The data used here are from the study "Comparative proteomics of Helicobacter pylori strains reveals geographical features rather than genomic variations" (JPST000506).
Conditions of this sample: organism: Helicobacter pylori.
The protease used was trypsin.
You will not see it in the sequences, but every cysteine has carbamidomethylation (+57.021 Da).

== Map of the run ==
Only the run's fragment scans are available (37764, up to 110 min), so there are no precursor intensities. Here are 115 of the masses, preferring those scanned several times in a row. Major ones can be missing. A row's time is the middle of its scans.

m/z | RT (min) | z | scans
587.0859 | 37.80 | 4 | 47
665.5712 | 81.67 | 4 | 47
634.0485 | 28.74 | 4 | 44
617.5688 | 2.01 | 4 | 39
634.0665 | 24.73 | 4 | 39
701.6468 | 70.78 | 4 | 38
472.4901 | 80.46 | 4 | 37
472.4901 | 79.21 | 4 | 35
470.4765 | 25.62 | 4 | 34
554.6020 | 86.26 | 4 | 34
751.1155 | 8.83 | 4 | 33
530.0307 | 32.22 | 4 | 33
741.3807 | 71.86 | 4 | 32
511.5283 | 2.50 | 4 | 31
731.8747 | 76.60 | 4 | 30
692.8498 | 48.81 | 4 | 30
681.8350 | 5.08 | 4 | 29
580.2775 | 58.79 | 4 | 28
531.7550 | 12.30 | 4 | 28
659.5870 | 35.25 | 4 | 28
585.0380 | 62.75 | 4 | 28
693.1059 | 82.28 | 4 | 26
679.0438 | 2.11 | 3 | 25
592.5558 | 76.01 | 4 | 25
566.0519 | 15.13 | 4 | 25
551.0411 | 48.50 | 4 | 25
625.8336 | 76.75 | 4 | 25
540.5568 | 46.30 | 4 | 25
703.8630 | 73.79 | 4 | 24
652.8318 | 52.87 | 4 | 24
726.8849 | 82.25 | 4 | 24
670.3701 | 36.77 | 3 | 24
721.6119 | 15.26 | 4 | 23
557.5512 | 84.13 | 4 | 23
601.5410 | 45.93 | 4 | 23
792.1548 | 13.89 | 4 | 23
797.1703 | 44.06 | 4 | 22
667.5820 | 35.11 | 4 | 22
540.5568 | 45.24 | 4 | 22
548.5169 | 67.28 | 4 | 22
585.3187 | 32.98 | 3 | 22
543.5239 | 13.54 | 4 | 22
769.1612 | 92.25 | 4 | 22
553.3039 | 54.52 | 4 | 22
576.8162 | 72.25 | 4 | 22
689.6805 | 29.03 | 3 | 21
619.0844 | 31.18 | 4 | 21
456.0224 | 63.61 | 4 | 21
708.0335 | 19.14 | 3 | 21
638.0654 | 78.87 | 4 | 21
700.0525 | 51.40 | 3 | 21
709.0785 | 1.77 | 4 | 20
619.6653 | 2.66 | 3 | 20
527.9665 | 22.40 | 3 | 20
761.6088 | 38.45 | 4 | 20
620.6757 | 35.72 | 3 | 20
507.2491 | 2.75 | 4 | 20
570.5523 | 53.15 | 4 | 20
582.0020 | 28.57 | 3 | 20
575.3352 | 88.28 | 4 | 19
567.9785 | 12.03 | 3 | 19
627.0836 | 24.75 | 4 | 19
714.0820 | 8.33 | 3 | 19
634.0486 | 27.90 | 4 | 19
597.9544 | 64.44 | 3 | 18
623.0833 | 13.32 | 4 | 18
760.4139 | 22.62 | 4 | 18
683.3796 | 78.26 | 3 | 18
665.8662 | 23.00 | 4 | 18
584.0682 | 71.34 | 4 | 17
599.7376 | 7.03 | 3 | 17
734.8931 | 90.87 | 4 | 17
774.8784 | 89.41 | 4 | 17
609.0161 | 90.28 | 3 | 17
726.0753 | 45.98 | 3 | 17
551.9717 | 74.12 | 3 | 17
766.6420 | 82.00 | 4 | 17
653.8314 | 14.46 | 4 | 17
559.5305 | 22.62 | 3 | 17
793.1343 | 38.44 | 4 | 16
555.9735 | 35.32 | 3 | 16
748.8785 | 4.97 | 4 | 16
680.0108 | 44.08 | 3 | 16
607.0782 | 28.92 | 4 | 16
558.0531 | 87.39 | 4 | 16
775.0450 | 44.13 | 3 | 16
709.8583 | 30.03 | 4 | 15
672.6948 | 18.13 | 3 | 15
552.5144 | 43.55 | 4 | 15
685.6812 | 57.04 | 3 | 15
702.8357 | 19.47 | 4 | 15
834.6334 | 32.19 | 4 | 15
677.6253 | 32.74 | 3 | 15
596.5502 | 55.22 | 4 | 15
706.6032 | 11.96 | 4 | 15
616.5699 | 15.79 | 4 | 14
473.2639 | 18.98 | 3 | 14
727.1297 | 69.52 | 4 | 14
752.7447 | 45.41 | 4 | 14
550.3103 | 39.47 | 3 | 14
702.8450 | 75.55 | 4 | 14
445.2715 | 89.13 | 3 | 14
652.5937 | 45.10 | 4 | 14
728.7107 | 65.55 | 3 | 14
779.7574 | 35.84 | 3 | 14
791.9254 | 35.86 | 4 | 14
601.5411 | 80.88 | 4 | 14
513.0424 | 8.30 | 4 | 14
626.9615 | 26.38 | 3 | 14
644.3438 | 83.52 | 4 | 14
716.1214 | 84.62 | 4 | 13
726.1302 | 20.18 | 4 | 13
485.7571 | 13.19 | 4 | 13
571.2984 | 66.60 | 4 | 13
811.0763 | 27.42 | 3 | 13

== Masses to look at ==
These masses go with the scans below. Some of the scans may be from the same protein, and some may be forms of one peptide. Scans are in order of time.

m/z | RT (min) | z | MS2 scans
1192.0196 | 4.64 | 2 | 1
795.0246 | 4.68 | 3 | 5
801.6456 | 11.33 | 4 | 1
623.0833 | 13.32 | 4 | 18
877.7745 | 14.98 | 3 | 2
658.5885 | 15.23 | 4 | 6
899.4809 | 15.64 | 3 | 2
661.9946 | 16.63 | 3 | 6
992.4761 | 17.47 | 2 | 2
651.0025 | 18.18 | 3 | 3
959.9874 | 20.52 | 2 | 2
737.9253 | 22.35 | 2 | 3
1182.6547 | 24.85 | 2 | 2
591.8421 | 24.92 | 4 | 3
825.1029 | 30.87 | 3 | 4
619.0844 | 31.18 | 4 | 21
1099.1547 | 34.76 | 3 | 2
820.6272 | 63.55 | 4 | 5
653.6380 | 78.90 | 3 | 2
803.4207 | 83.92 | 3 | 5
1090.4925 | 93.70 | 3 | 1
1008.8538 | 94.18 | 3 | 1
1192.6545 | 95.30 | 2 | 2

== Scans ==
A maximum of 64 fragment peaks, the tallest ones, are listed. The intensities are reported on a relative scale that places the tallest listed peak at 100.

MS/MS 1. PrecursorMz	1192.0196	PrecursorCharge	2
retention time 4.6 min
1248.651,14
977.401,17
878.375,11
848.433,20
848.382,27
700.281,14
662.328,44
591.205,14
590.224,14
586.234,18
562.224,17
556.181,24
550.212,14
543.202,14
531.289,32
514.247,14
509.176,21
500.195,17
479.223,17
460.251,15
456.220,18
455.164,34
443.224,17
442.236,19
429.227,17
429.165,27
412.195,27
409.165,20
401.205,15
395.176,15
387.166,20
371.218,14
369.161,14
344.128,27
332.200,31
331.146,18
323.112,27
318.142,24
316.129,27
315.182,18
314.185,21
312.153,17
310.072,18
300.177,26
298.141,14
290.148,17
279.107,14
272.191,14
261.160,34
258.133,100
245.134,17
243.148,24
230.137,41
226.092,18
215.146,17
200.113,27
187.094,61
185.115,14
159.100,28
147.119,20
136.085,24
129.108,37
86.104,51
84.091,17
Likeliest peptide: AWIENNDYESLAEWMAQANK, 60%
From: prephenate dehydrogenase (B0X41_07195, A0AB36KB77), if the peptide is right
Peaks accounted for: 261.160 [y2+], 460.251 [y4+], 531.289 [y5+], 662.328 [y6+], 243.148 [y2-H2O+], 314.185 [y3-H2O+], 443.224 [y4-NH3+]

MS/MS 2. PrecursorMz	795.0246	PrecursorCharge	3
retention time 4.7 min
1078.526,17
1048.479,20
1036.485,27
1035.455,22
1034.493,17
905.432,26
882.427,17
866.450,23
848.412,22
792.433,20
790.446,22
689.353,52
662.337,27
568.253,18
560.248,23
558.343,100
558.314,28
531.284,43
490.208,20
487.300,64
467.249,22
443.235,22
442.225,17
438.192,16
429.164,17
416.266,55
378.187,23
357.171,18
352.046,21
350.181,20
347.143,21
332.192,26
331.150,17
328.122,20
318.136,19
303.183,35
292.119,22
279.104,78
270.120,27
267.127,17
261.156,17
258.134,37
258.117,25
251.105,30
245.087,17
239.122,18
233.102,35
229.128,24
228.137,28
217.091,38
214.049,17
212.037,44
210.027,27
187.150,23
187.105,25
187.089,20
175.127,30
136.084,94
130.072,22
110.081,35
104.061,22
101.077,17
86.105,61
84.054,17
Likeliest peptide: AWIENNDYESLAEWMAQANK, 90%
From: prephenate dehydrogenase (B0X41_07195, A0AB36KB77)
Peaks accounted for: 261.156 [y2+], 332.192 [y3+], 531.284 [y5+], 662.337 [y6+], 848.412 [y7+], 1048.479 [y9+]

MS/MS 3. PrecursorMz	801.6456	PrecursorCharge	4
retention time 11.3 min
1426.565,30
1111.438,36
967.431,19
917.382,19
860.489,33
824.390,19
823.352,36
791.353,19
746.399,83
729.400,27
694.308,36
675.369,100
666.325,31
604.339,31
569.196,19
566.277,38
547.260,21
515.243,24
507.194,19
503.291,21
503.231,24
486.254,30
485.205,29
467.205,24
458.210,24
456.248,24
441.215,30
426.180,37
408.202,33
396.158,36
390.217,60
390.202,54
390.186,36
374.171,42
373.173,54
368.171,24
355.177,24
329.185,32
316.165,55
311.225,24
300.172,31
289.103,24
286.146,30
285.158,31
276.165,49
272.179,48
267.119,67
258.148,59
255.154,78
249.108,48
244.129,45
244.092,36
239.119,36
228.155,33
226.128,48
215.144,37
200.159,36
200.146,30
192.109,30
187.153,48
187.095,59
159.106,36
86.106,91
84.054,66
Likeliest peptide: WLSDLCEEQGIEHEIIYTQIAATINEK, 55%
From: tRNA 2-thiocytidine(32) synthetase TtcA (B0X69_00150, A0A4Y4XCN1) (or a close relative), if the peptide is right
Peaks accounted for: 390.202 [y3+], 503.291 [y4+], 604.339 [y5+], 675.369 [y6+], 746.399 [y7+], 300.172 [b2+], 258.148 [y2-H2O+], 373.173 [y3-NH3+], 486.254 [y4-NH3+], 329.185 [y6-H2O++], 272.179 [a2+], 244.129 [int AAT]

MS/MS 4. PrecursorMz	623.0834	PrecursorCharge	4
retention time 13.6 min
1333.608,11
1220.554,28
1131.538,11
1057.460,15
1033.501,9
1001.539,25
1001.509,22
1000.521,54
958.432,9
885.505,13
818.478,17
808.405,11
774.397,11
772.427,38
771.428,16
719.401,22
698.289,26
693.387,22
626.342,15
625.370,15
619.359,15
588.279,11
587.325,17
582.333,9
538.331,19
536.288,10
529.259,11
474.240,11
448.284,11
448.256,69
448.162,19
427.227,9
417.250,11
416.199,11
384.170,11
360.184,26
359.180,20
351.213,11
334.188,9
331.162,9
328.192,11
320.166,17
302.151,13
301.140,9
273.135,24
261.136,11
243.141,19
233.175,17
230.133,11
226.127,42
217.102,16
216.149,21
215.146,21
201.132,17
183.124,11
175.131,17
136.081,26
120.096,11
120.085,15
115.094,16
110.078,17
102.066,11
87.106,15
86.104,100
Likeliest peptide: NWM[+15.9949]IHPYVYLIPQVGTLPGFK, 90%
From: Outer membrane beta-barrel protein HofC (hofC, A0A0T6M6C4)
Peaks accounted for: 448.256 [y4+], 719.401 [y7+], 818.478 [y8+], 448.162 [b3+], 958.432 [b7+], 529.259 [b8++], 1220.554 [b9+], 273.135 [a2+]

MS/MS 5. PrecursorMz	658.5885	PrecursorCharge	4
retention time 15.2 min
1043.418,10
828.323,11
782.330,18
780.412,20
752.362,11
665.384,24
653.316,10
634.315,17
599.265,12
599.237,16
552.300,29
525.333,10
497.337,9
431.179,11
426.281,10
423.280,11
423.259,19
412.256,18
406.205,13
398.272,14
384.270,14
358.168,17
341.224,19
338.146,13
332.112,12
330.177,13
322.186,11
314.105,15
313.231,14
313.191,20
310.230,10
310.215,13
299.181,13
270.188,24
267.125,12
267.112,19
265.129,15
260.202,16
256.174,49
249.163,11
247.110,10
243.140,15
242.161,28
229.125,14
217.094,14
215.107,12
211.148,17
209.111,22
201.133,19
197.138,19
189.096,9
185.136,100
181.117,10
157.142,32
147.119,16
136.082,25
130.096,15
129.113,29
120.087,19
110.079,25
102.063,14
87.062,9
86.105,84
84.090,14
Likeliest peptide: LAALGVVDSEIAHEFNANDLEYLK, 55%
From: a variant or close relative of Isoleucine--tRNA ligase (ileS, A0A1A9HE30), if the peptide is right
Peaks accounted for: 423.259 [y3+], 552.300 [y4+], 665.384 [y5+], 780.412 [y6+], 525.333 [b6+]

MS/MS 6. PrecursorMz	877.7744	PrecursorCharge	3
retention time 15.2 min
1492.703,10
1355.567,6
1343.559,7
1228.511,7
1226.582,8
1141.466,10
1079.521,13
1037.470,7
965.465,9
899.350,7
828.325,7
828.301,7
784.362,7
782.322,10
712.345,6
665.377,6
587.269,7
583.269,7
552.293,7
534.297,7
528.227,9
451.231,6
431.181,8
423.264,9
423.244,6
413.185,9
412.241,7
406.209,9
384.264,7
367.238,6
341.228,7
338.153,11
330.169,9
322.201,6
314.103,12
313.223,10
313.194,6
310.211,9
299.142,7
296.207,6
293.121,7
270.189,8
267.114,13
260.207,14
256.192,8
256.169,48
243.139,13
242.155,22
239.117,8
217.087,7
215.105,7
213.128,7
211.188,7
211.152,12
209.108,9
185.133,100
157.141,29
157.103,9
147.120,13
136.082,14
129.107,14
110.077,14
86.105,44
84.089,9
Likeliest peptide: LAALGVVDSEIAHEFNANDLEYLK, 90%
From: a variant or close relative of Isoleucine--tRNA ligase (ileS, A0A1A9HE30)
Peaks accounted for: 423.264 [y3+], 552.293 [y4+], 665.377 [y5+], 965.465 [y8+], 1079.521 [y9+], 1226.582 [y10+], 1492.703 [y12+], 256.169 [b3+], 534.297 [y4-H2O+]

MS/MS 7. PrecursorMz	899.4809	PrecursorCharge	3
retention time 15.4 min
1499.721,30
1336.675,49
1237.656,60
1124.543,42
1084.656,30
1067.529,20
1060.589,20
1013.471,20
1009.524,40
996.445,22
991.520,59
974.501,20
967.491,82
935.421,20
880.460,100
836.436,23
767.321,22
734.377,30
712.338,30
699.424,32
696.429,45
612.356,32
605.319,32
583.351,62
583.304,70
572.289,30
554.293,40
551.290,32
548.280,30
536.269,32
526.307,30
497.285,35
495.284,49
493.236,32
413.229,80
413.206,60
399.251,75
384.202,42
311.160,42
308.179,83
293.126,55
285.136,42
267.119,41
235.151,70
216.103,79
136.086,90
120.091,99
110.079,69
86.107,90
Likeliest peptide: unassigned

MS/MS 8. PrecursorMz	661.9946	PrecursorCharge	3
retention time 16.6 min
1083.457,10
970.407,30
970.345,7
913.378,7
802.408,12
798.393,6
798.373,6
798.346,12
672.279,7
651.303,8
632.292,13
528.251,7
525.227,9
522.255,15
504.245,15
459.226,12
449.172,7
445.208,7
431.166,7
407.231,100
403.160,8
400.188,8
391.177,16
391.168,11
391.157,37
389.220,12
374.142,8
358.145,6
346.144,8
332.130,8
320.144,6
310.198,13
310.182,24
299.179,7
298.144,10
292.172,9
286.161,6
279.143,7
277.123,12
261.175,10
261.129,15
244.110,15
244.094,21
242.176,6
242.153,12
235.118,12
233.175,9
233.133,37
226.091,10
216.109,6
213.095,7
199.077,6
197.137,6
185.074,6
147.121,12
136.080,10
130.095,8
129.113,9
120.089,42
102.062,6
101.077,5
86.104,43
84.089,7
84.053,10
Likeliest peptide: NEFLQLGVLGDFEDPYK, 99%
From: Isoleucine--tRNA ligase (ileS, A0A1A9HE30)
Peaks accounted for: 310.182 [y2+], 407.231 [y3+], 522.255 [y4+], 651.303 [y5+], 798.373 [y6+], 913.378 [y7+], 970.407 [y8+], 244.094 [b2+], 391.157 [b3+], 504.245 [b4+], 632.292 [b5+], 802.408 [b7+], 389.220 [y3-H2O+], 391.177 [y6-NH3++], 374.142 [b3-NH3+]

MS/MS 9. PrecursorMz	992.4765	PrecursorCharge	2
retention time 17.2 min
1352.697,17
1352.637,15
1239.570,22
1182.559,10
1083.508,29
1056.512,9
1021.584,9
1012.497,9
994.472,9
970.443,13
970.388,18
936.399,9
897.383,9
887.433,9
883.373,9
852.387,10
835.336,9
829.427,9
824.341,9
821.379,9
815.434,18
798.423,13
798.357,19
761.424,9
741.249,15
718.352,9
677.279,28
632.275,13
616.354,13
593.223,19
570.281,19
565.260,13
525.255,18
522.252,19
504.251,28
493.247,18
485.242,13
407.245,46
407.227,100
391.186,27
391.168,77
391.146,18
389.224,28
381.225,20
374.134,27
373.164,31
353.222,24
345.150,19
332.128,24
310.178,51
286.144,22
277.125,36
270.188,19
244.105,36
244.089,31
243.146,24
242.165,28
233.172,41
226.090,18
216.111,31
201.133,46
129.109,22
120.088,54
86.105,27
Same neutral mass as scan 8, at another charge. The peaks in common include that scan's b2+, b3+, b4+, y2+, y3+, y4+ and y6+.
Likeliest peptide: NEFLQLGVLGDFEDPYK, 99%
From: Isoleucine--tRNA ligase (ileS, A0A1A9HE30)
Peaks accounted for: 310.178 [y2+], 407.227 [y3+], 522.252 [y4+], 798.357 [y6+], 1083.508 [y9+], 1182.559 [y10+], 1239.570 [y11+], 1352.697 [y12+], 244.089 [b2+], 391.168 [b3+], 504.251 [b4+], 374.134 [b3-NH3+]

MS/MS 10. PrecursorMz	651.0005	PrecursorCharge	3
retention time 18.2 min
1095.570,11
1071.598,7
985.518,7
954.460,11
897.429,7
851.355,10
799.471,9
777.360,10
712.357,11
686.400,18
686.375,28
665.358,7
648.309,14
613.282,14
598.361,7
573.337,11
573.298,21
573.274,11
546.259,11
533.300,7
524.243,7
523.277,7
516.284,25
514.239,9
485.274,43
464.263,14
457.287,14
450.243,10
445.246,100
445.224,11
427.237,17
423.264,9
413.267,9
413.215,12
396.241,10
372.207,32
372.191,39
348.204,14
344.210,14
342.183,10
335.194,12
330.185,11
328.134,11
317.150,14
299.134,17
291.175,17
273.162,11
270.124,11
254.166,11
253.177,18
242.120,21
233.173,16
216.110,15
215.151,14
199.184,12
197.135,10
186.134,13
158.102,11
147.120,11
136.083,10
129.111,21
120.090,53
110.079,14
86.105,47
Likeliest peptide: GWTVNLGGVLGGQVYDSTK, 90%
From: Outer membrane beta-barrel protein HofC (hofC, A0A0T6M6C4)
Peaks accounted for: 335.194 [y3+], 613.282 [y5+], 712.357 [y6+], 897.429 [y8+], 954.460 [y9+], 216.110 [a2+]

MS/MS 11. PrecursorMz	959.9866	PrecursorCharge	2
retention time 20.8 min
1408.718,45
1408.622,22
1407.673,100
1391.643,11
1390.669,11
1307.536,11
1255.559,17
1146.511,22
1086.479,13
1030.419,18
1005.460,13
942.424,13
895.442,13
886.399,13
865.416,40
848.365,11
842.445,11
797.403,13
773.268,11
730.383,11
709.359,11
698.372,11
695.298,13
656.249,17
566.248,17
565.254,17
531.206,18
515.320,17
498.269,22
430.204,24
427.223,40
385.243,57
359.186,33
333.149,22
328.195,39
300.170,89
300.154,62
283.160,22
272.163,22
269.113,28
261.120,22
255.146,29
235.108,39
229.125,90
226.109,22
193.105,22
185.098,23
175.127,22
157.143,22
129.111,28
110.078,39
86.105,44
Likeliest peptide: IDAIVPFNALGLEDFER, 90%
From: Chaperone protein ClpB (HGK51_00170, A0ABD7CA38)
Peaks accounted for: 566.248 [y4+], 695.298 [y5+], 865.416 [y7+], 1407.673 [y12+], 300.154 [b3+], 848.365 [y7-NH3+], 1390.669 [y12-NH3+], 272.163 [a3+], 129.111 [imm R]

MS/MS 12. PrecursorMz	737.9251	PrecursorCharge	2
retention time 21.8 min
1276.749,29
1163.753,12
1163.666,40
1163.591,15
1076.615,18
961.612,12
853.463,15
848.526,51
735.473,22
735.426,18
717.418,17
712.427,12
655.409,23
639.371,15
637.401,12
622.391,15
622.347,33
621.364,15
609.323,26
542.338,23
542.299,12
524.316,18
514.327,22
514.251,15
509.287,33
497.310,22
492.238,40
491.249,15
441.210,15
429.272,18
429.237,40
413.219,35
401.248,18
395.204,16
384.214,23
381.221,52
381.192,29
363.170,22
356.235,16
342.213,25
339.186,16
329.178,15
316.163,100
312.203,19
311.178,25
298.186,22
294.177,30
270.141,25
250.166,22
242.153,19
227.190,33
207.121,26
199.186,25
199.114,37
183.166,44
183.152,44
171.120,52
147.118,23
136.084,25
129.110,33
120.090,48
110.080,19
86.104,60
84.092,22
Likeliest peptide: TPLSDLLLLQSFK, 80%; or TPLSDILLLQSFK, 20%
From: Chaperone protein ClpB (HGK51_00170, A0ABD7CA38)
Peaks accounted for (best match): 294.177 [y2+], 381.221 [y3+], 622.347 [y5+], 735.426 [y6+], 848.526 [y7+], 961.612 [y8+], 1076.615 [y9+], 1163.666 [y10+], 1276.749 [y11+], 514.251 [b5+], 492.238 [y4-NH3+], 717.418 [y6-H2O+], 609.323 [b6-H2O+], 639.371 [int PLSDLL]

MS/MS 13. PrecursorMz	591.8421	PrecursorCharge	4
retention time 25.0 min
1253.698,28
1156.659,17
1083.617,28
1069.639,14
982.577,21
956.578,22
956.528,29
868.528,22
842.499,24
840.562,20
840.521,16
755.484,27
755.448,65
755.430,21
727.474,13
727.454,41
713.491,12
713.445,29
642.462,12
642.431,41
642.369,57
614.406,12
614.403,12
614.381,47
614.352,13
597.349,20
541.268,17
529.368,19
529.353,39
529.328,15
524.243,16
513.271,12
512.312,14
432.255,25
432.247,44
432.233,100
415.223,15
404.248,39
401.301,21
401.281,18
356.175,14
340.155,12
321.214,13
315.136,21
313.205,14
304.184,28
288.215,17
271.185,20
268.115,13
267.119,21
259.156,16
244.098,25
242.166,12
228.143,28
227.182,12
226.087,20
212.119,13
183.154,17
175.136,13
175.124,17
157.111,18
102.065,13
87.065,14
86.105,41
Likeliest peptide: RFQPILLNEPSINEALQILR, 99%
From: Chaperone protein ClpB (clpB, Q9ZMH1)
Peaks accounted for: 401.281 [y3+], 529.353 [y4+], 642.431 [y5+], 842.499 [y7+], 956.528 [y8+], 1069.639 [y9+], 1156.659 [y10+], 1253.698 [y11+], 432.233 [b3+], 642.369 [b5+], 755.448 [b6+], 868.528 [b7+], 982.577 [b8+], 512.312 [y4-NH3+], 313.205 [y5-NH3++], 404.248 [a3+], 727.454 [a6+]

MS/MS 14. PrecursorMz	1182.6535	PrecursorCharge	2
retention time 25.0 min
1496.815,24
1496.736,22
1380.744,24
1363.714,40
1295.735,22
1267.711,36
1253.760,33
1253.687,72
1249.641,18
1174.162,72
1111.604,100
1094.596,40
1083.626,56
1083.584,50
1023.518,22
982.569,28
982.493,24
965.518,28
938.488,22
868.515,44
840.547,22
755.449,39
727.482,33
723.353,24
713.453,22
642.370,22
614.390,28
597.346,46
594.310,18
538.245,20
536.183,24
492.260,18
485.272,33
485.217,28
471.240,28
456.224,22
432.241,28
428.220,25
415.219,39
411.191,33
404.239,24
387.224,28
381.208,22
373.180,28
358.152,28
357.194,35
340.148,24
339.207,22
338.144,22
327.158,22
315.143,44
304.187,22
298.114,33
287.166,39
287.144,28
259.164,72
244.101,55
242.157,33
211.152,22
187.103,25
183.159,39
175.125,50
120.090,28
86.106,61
Same neutral mass as scan 13, at another charge and at about the same time. Shared peaks include scan 13's b3+, b5+, b6+ and b8+.
Likeliest peptide: RFQPILLNEPSINEALQILR, 90%
From: Chaperone protein ClpB (clpB, Q9ZMH1)
Peaks accounted for: 713.453 [y6+], 1496.815 [y13+], 432.241 [b3+], 642.370 [b5+], 755.449 [b6+], 982.569 [b8+], 1111.604 [b9+], 1295.735 [b11+], 287.144 [b2-NH3+], 1094.596 [b9-NH3+], 404.239 [a3+], 1083.626 [a9+], 1267.711 [a11+], 1174.162 [parent-NH3++]

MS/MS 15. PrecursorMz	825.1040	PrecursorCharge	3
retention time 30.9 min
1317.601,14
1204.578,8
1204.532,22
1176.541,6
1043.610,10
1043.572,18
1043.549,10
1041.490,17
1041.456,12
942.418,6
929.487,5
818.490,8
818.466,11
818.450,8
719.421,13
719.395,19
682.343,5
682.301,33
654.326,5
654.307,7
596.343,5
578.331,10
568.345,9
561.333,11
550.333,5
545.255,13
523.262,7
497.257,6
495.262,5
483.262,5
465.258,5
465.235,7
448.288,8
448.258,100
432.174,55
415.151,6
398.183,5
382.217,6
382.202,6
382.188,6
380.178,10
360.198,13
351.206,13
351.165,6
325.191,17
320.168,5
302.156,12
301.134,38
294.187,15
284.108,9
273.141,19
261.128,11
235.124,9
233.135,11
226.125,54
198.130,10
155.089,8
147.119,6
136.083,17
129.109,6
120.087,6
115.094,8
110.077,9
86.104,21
Relative to scan 4, this peptide measures about 16.01 Da lighter. Shared peaks include that scan's y4+ and y8+. Moved by the same mass: that scan's b7+ to 942.418.
Likeliest peptide: NWMIHPYVYLIPQVGTLPGFK, 99%
From: Outer membrane beta-barrel protein HofC (hofC, A0A0T6M6C4)
Peaks accounted for: 351.206 [y3+], 448.258 [y4+], 561.333 [y5+], 719.421 [y7+], 818.466 [y8+], 1043.572 [y10+], 301.134 [b2+], 432.174 [b3+], 545.255 [b4+], 682.301 [b5+], 942.418 [b7+], 1041.490 [b8+], 1204.578 [b9+], 465.258 [y9-NH3++], 284.108 [b2-NH3+], 415.151 [b3-NH3+], 382.188 [int MIH], 398.183 [int HPY], 596.343 [int PQVGTL]

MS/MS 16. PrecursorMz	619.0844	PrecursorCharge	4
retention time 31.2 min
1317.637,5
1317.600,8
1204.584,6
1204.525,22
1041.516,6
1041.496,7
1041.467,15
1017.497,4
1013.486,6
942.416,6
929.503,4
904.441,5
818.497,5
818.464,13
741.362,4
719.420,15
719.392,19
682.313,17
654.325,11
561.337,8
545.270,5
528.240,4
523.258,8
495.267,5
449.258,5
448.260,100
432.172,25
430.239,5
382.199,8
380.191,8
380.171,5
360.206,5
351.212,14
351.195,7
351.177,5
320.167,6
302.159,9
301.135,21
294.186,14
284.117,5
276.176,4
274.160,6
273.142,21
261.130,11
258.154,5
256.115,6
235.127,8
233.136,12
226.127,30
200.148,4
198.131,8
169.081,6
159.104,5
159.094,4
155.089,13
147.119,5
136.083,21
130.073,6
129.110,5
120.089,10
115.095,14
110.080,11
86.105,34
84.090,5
Same neutral mass as scan 15, at another charge and at about the same time. The peaks in common include that scan's b5+, b7+, b8+, b9+, y4+, y5+, y7+ and y8+.
Likeliest peptide: NWMIHPYVYLIPQVGTLPGFK, 99%
From: Outer membrane beta-barrel protein HofC (hofC, A0A0T6M6C4)
Peaks accounted for: 294.186 [y2+], 448.260 [y4+], 561.337 [y5+], 719.420 [y7+], 360.206 [y7++], 818.464 [y8+], 301.135 [b2+], 432.172 [b3+], 682.313 [b5+], 942.416 [b7+], 1041.496 [b8+], 1204.584 [b9+], 1317.637 [b10+], 929.503 [y9-NH3+], 523.258 [int PYVY], 159.094 [imm W]

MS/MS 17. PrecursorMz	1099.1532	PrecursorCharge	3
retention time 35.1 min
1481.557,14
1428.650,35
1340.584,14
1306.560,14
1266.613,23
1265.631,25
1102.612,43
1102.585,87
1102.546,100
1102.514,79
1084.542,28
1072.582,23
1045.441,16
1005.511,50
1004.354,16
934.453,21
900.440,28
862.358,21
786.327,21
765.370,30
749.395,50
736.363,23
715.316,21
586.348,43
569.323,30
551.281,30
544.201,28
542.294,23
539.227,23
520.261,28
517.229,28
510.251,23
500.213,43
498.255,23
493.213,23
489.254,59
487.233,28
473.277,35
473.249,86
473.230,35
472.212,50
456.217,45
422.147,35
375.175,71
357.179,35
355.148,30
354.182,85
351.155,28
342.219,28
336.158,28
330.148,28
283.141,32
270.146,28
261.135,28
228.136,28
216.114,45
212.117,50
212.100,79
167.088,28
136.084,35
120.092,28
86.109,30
Likeliest peptide: GIGWEYM[+15.9949]GEWNGLFPNYYPANAYLPGGSR, 50%; or GLGWEYM[+15.9949]GEWNGLFPNYYPANAYLPGGSR, 5%
From: Outer membrane beta-barrel protein HofC (hofC, A0A0T6M6C4), if the peptide is right
Peaks accounted for (best match): 473.249 [y5+], 749.395 [y7+], 1005.511 [y10+], 1102.546 [y11+], 1265.631 [y12+], 228.136 [b3+], 456.217 [y5-NH3+], 1084.542 [y11-H2O+]

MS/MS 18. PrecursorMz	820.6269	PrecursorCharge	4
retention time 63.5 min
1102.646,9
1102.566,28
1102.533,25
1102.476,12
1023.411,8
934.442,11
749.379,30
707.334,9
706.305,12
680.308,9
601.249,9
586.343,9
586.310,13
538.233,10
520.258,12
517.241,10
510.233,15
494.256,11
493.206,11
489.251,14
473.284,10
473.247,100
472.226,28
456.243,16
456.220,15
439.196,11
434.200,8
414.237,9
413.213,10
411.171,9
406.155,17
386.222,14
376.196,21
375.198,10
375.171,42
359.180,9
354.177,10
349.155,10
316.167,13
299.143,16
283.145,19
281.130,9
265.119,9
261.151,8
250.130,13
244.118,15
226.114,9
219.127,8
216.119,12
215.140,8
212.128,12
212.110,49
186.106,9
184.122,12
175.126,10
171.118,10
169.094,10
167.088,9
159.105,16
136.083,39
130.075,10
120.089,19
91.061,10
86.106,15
Likeliest peptide: GIGWEYMGEWNGLFPNYYPANAYLPGGSR, 50%; or GLGWEYMGEWNGLFPNYYPANAYLPGGSR, 5%
From: Outer membrane beta-barrel protein HofC (hofC, A0A0T6M6C4), if the peptide is right
Peaks accounted for (best match): 376.196 [y4+], 473.247 [y5+], 749.379 [y7+], 375.198 [y7++], 1102.566 [y11+], 706.305 [b6+], 1023.411 [b9+], 456.220 [y5-NH3+], 494.256 [y10-H2O++], 354.177 [int PANA]

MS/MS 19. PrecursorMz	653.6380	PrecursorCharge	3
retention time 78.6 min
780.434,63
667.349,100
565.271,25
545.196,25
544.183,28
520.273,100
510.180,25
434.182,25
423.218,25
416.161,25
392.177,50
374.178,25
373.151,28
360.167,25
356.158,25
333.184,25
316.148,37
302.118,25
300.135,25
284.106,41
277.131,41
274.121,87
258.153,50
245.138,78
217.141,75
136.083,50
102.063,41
Likeliest peptide: DWNEFEMGAVLFPFEK, 90%
From: 4Fe-4S binding protein (porD, G5EAS0)
Peaks accounted for: 423.218 [y3+], 520.273 [y4+], 667.349 [y5+], 780.434 [y6+], 302.118 [b2+], 416.161 [b3+], 545.196 [b4+], 284.106 [b2-H2O+], 274.121 [a2+]

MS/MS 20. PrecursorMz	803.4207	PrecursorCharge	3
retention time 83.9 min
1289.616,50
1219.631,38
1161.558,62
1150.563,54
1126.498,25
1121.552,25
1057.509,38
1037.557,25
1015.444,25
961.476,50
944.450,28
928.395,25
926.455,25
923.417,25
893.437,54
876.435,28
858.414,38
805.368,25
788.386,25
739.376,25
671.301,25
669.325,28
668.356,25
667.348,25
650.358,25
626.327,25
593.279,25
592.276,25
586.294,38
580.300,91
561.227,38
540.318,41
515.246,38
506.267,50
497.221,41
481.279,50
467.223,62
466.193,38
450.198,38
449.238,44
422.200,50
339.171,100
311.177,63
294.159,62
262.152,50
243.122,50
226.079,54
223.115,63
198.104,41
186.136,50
Likeliest peptide: [-17.0265]-QNIQLNQALIQSLENAQGLMAK, 90%
From: Chaperone protein ClpB (clpB, Q9ZMH1)
Peaks accounted for: 961.476 [y9+], 1289.616 [y12+], 226.079 [b2+], 339.171 [b3+], 467.223 [b4+], 580.300 [b5+], 893.437 [b8+], 944.450 [y9-NH3+], 1057.509 [y10-NH3+], 450.198 [b4-NH3+], 805.368 [b7-NH3+], 876.435 [b8-NH3+], 311.177 [a3+]

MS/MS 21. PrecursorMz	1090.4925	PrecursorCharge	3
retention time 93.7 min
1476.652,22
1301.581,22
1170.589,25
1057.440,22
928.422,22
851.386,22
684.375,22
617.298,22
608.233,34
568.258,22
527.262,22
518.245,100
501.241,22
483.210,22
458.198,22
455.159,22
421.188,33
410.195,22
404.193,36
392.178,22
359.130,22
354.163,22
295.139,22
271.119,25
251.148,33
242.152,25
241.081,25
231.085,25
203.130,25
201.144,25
Likeliest peptide: DDVFMLENDIFHLGMPVFSPNFSVPCNK, 60%
From: MBL fold hydrolase (B0X56_08480, A0ABD6QUV6), if the peptide is right
Peaks accounted for: 421.188 [y3+], 518.245 [y4+], 617.298 [y5+], 608.233 [b5+], 1476.652 [b12+]

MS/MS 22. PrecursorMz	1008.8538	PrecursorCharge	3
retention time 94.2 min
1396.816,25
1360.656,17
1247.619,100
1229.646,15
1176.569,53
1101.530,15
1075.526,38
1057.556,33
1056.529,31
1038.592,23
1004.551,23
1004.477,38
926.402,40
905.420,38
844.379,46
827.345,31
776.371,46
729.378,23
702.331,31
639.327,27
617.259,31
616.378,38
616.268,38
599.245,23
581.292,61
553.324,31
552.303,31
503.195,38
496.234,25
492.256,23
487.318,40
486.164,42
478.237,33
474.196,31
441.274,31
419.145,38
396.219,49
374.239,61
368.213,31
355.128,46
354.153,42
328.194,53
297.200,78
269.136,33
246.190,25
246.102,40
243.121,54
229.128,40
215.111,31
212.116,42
Likeliest peptide: MNQEILDVLIVGAGPGGIATAVECEIAGVK, 90%
From: Pyridine nucleotide-disulfide oxidoreductase (BB451_03740, A0AB73QG67)
Peaks accounted for: 374.239 [y4+], 487.318 [y5+], 905.420 [y8+], 1075.526 [y10+], 1176.569 [y11+], 1247.619 [y12+], 503.195 [b4+], 616.268 [b5+], 844.379 [b7+], 1056.529 [b9+], 486.164 [b4-NH3+], 599.245 [b5-NH3+], 827.345 [b7-NH3+], 396.219 [int PGGIA], 474.196 [int CEIA]

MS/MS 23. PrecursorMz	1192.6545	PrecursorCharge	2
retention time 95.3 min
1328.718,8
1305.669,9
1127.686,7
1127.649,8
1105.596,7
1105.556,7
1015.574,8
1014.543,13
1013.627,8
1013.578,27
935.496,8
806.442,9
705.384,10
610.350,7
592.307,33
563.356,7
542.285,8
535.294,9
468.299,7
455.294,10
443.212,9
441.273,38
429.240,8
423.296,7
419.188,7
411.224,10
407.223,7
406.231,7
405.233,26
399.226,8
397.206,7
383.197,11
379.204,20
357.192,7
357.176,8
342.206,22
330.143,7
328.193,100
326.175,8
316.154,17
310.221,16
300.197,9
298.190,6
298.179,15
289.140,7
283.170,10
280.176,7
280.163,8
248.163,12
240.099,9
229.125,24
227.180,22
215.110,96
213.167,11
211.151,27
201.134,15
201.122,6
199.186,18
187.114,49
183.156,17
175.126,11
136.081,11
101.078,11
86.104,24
Likeliest peptide: DVLLLDVTPLSLGIETLGGVMTK, 90%
From: Chaperone protein DnaK (dnaK, P55994)
Peaks accounted for: 248.163 [y2+], 379.204 [y3+], 535.294 [y5+], 592.307 [y6+], 705.384 [y7+], 806.442 [y8+], 935.496 [y9+], 1105.596 [y11+], 328.193 [b3+], 441.273 [b4+], 300.197 [a3+], 298.179 [int VTP], 316.154 [int DVT], 342.206 [int LLD], 399.226 [int TPLS]

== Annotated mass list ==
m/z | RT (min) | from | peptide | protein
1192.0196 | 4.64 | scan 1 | AWIENNDYESLAEWMAQANK (uncertain) | prephenate dehydrogenase (A0AB36KB77), if the peptide is right
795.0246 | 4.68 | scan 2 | AWIENNDYESLAEWMAQANK | prephenate dehydrogenase (A0AB36KB77)
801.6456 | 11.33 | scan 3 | WLSDLCEEQGIEHEIIYTQIAATINEK (uncertain) | tRNA 2-thiocytidine(32) synthetase TtcA (A0A4Y4XCN1) (or a close relative), if the peptide is right
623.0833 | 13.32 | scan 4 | NWM[+15.9949]IHPYVYLIPQVGTLPGFK | hofC
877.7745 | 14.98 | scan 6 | LAALGVVDSEIAHEFNANDLEYLK | a variant or close relative of ileS
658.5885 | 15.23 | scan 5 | LAALGVVDSEIAHEFNANDLEYLK (uncertain) | a variant or close relative of ileS, if the peptide is right
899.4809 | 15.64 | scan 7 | unassigned | -
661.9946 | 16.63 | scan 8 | NEFLQLGVLGDFEDPYK | ileS
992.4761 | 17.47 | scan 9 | NEFLQLGVLGDFEDPYK | ileS
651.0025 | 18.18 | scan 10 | GWTVNLGGVLGGQVYDSTK | hofC
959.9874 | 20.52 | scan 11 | IDAIVPFNALGLEDFER | Chaperone protein ClpB (A0ABD7CA38)
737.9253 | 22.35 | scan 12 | TPLSDLLLLQSFK (I or L uncertain) | Chaperone protein ClpB (A0ABD7CA38)
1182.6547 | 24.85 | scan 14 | RFQPILLNEPSINEALQILR | clpB
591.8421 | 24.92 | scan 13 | RFQPILLNEPSINEALQILR | clpB
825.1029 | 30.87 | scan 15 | NWMIHPYVYLIPQVGTLPGFK | hofC
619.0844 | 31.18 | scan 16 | NWMIHPYVYLIPQVGTLPGFK | hofC
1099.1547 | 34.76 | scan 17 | GIGWEYM[+15.9949]GEWNGLFPNYYPANAYLPGGSR (uncertain) | hofC, if the peptide is right
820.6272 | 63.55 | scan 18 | GIGWEYMGEWNGLFPNYYPANAYLPGGSR (uncertain) | hofC, if the peptide is right
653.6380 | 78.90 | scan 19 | DWNEFEMGAVLFPFEK | porD
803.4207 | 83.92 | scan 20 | [-17.0265]-QNIQLNQALIQSLENAQGLMAK | clpB
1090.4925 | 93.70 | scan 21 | DDVFMLENDIFHLGMPVFSPNFSVPCNK (uncertain) | MBL fold hydrolase (A0ABD6QUV6), if the peptide is right
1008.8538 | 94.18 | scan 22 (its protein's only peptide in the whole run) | MNQEILDVLIVGAGPGGIATAVECEIAGVK | Pyridine nucleotide-disulfide oxidoreductase (A0AB73QG67) (rests on one peptide)
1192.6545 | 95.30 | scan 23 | DVLLLDVTPLSLGIETLGGVMTK | dnaK

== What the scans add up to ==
- Scans 4, 10, 15 and 16: 2 peptides of Outer membrane beta-barrel protein HofC (hofC, A0A0T6M6C4). These scans cover residues 79-97 and 264-284 of its 528 residues. Scans 17 and 18 may belong here too.
- Scans 6, 8 and 9: 2 peptides of Isoleucine--tRNA ligase (ileS, A0A1A9HE30) or of its close relatives. Scan 5 may belong here too.
- Scans 11 and 12: 2 peptides of Chaperone protein ClpB (HGK51_00170, A0ABD7CA38). These scans cover residues 628-644 and 698-710 of its 740 residues.
- Scans 13, 14 and 20: 2 peptides of Chaperone protein ClpB (clpB, Q9ZMH1). These scans cover residues 81-102 and 329-348 of its 856 residues.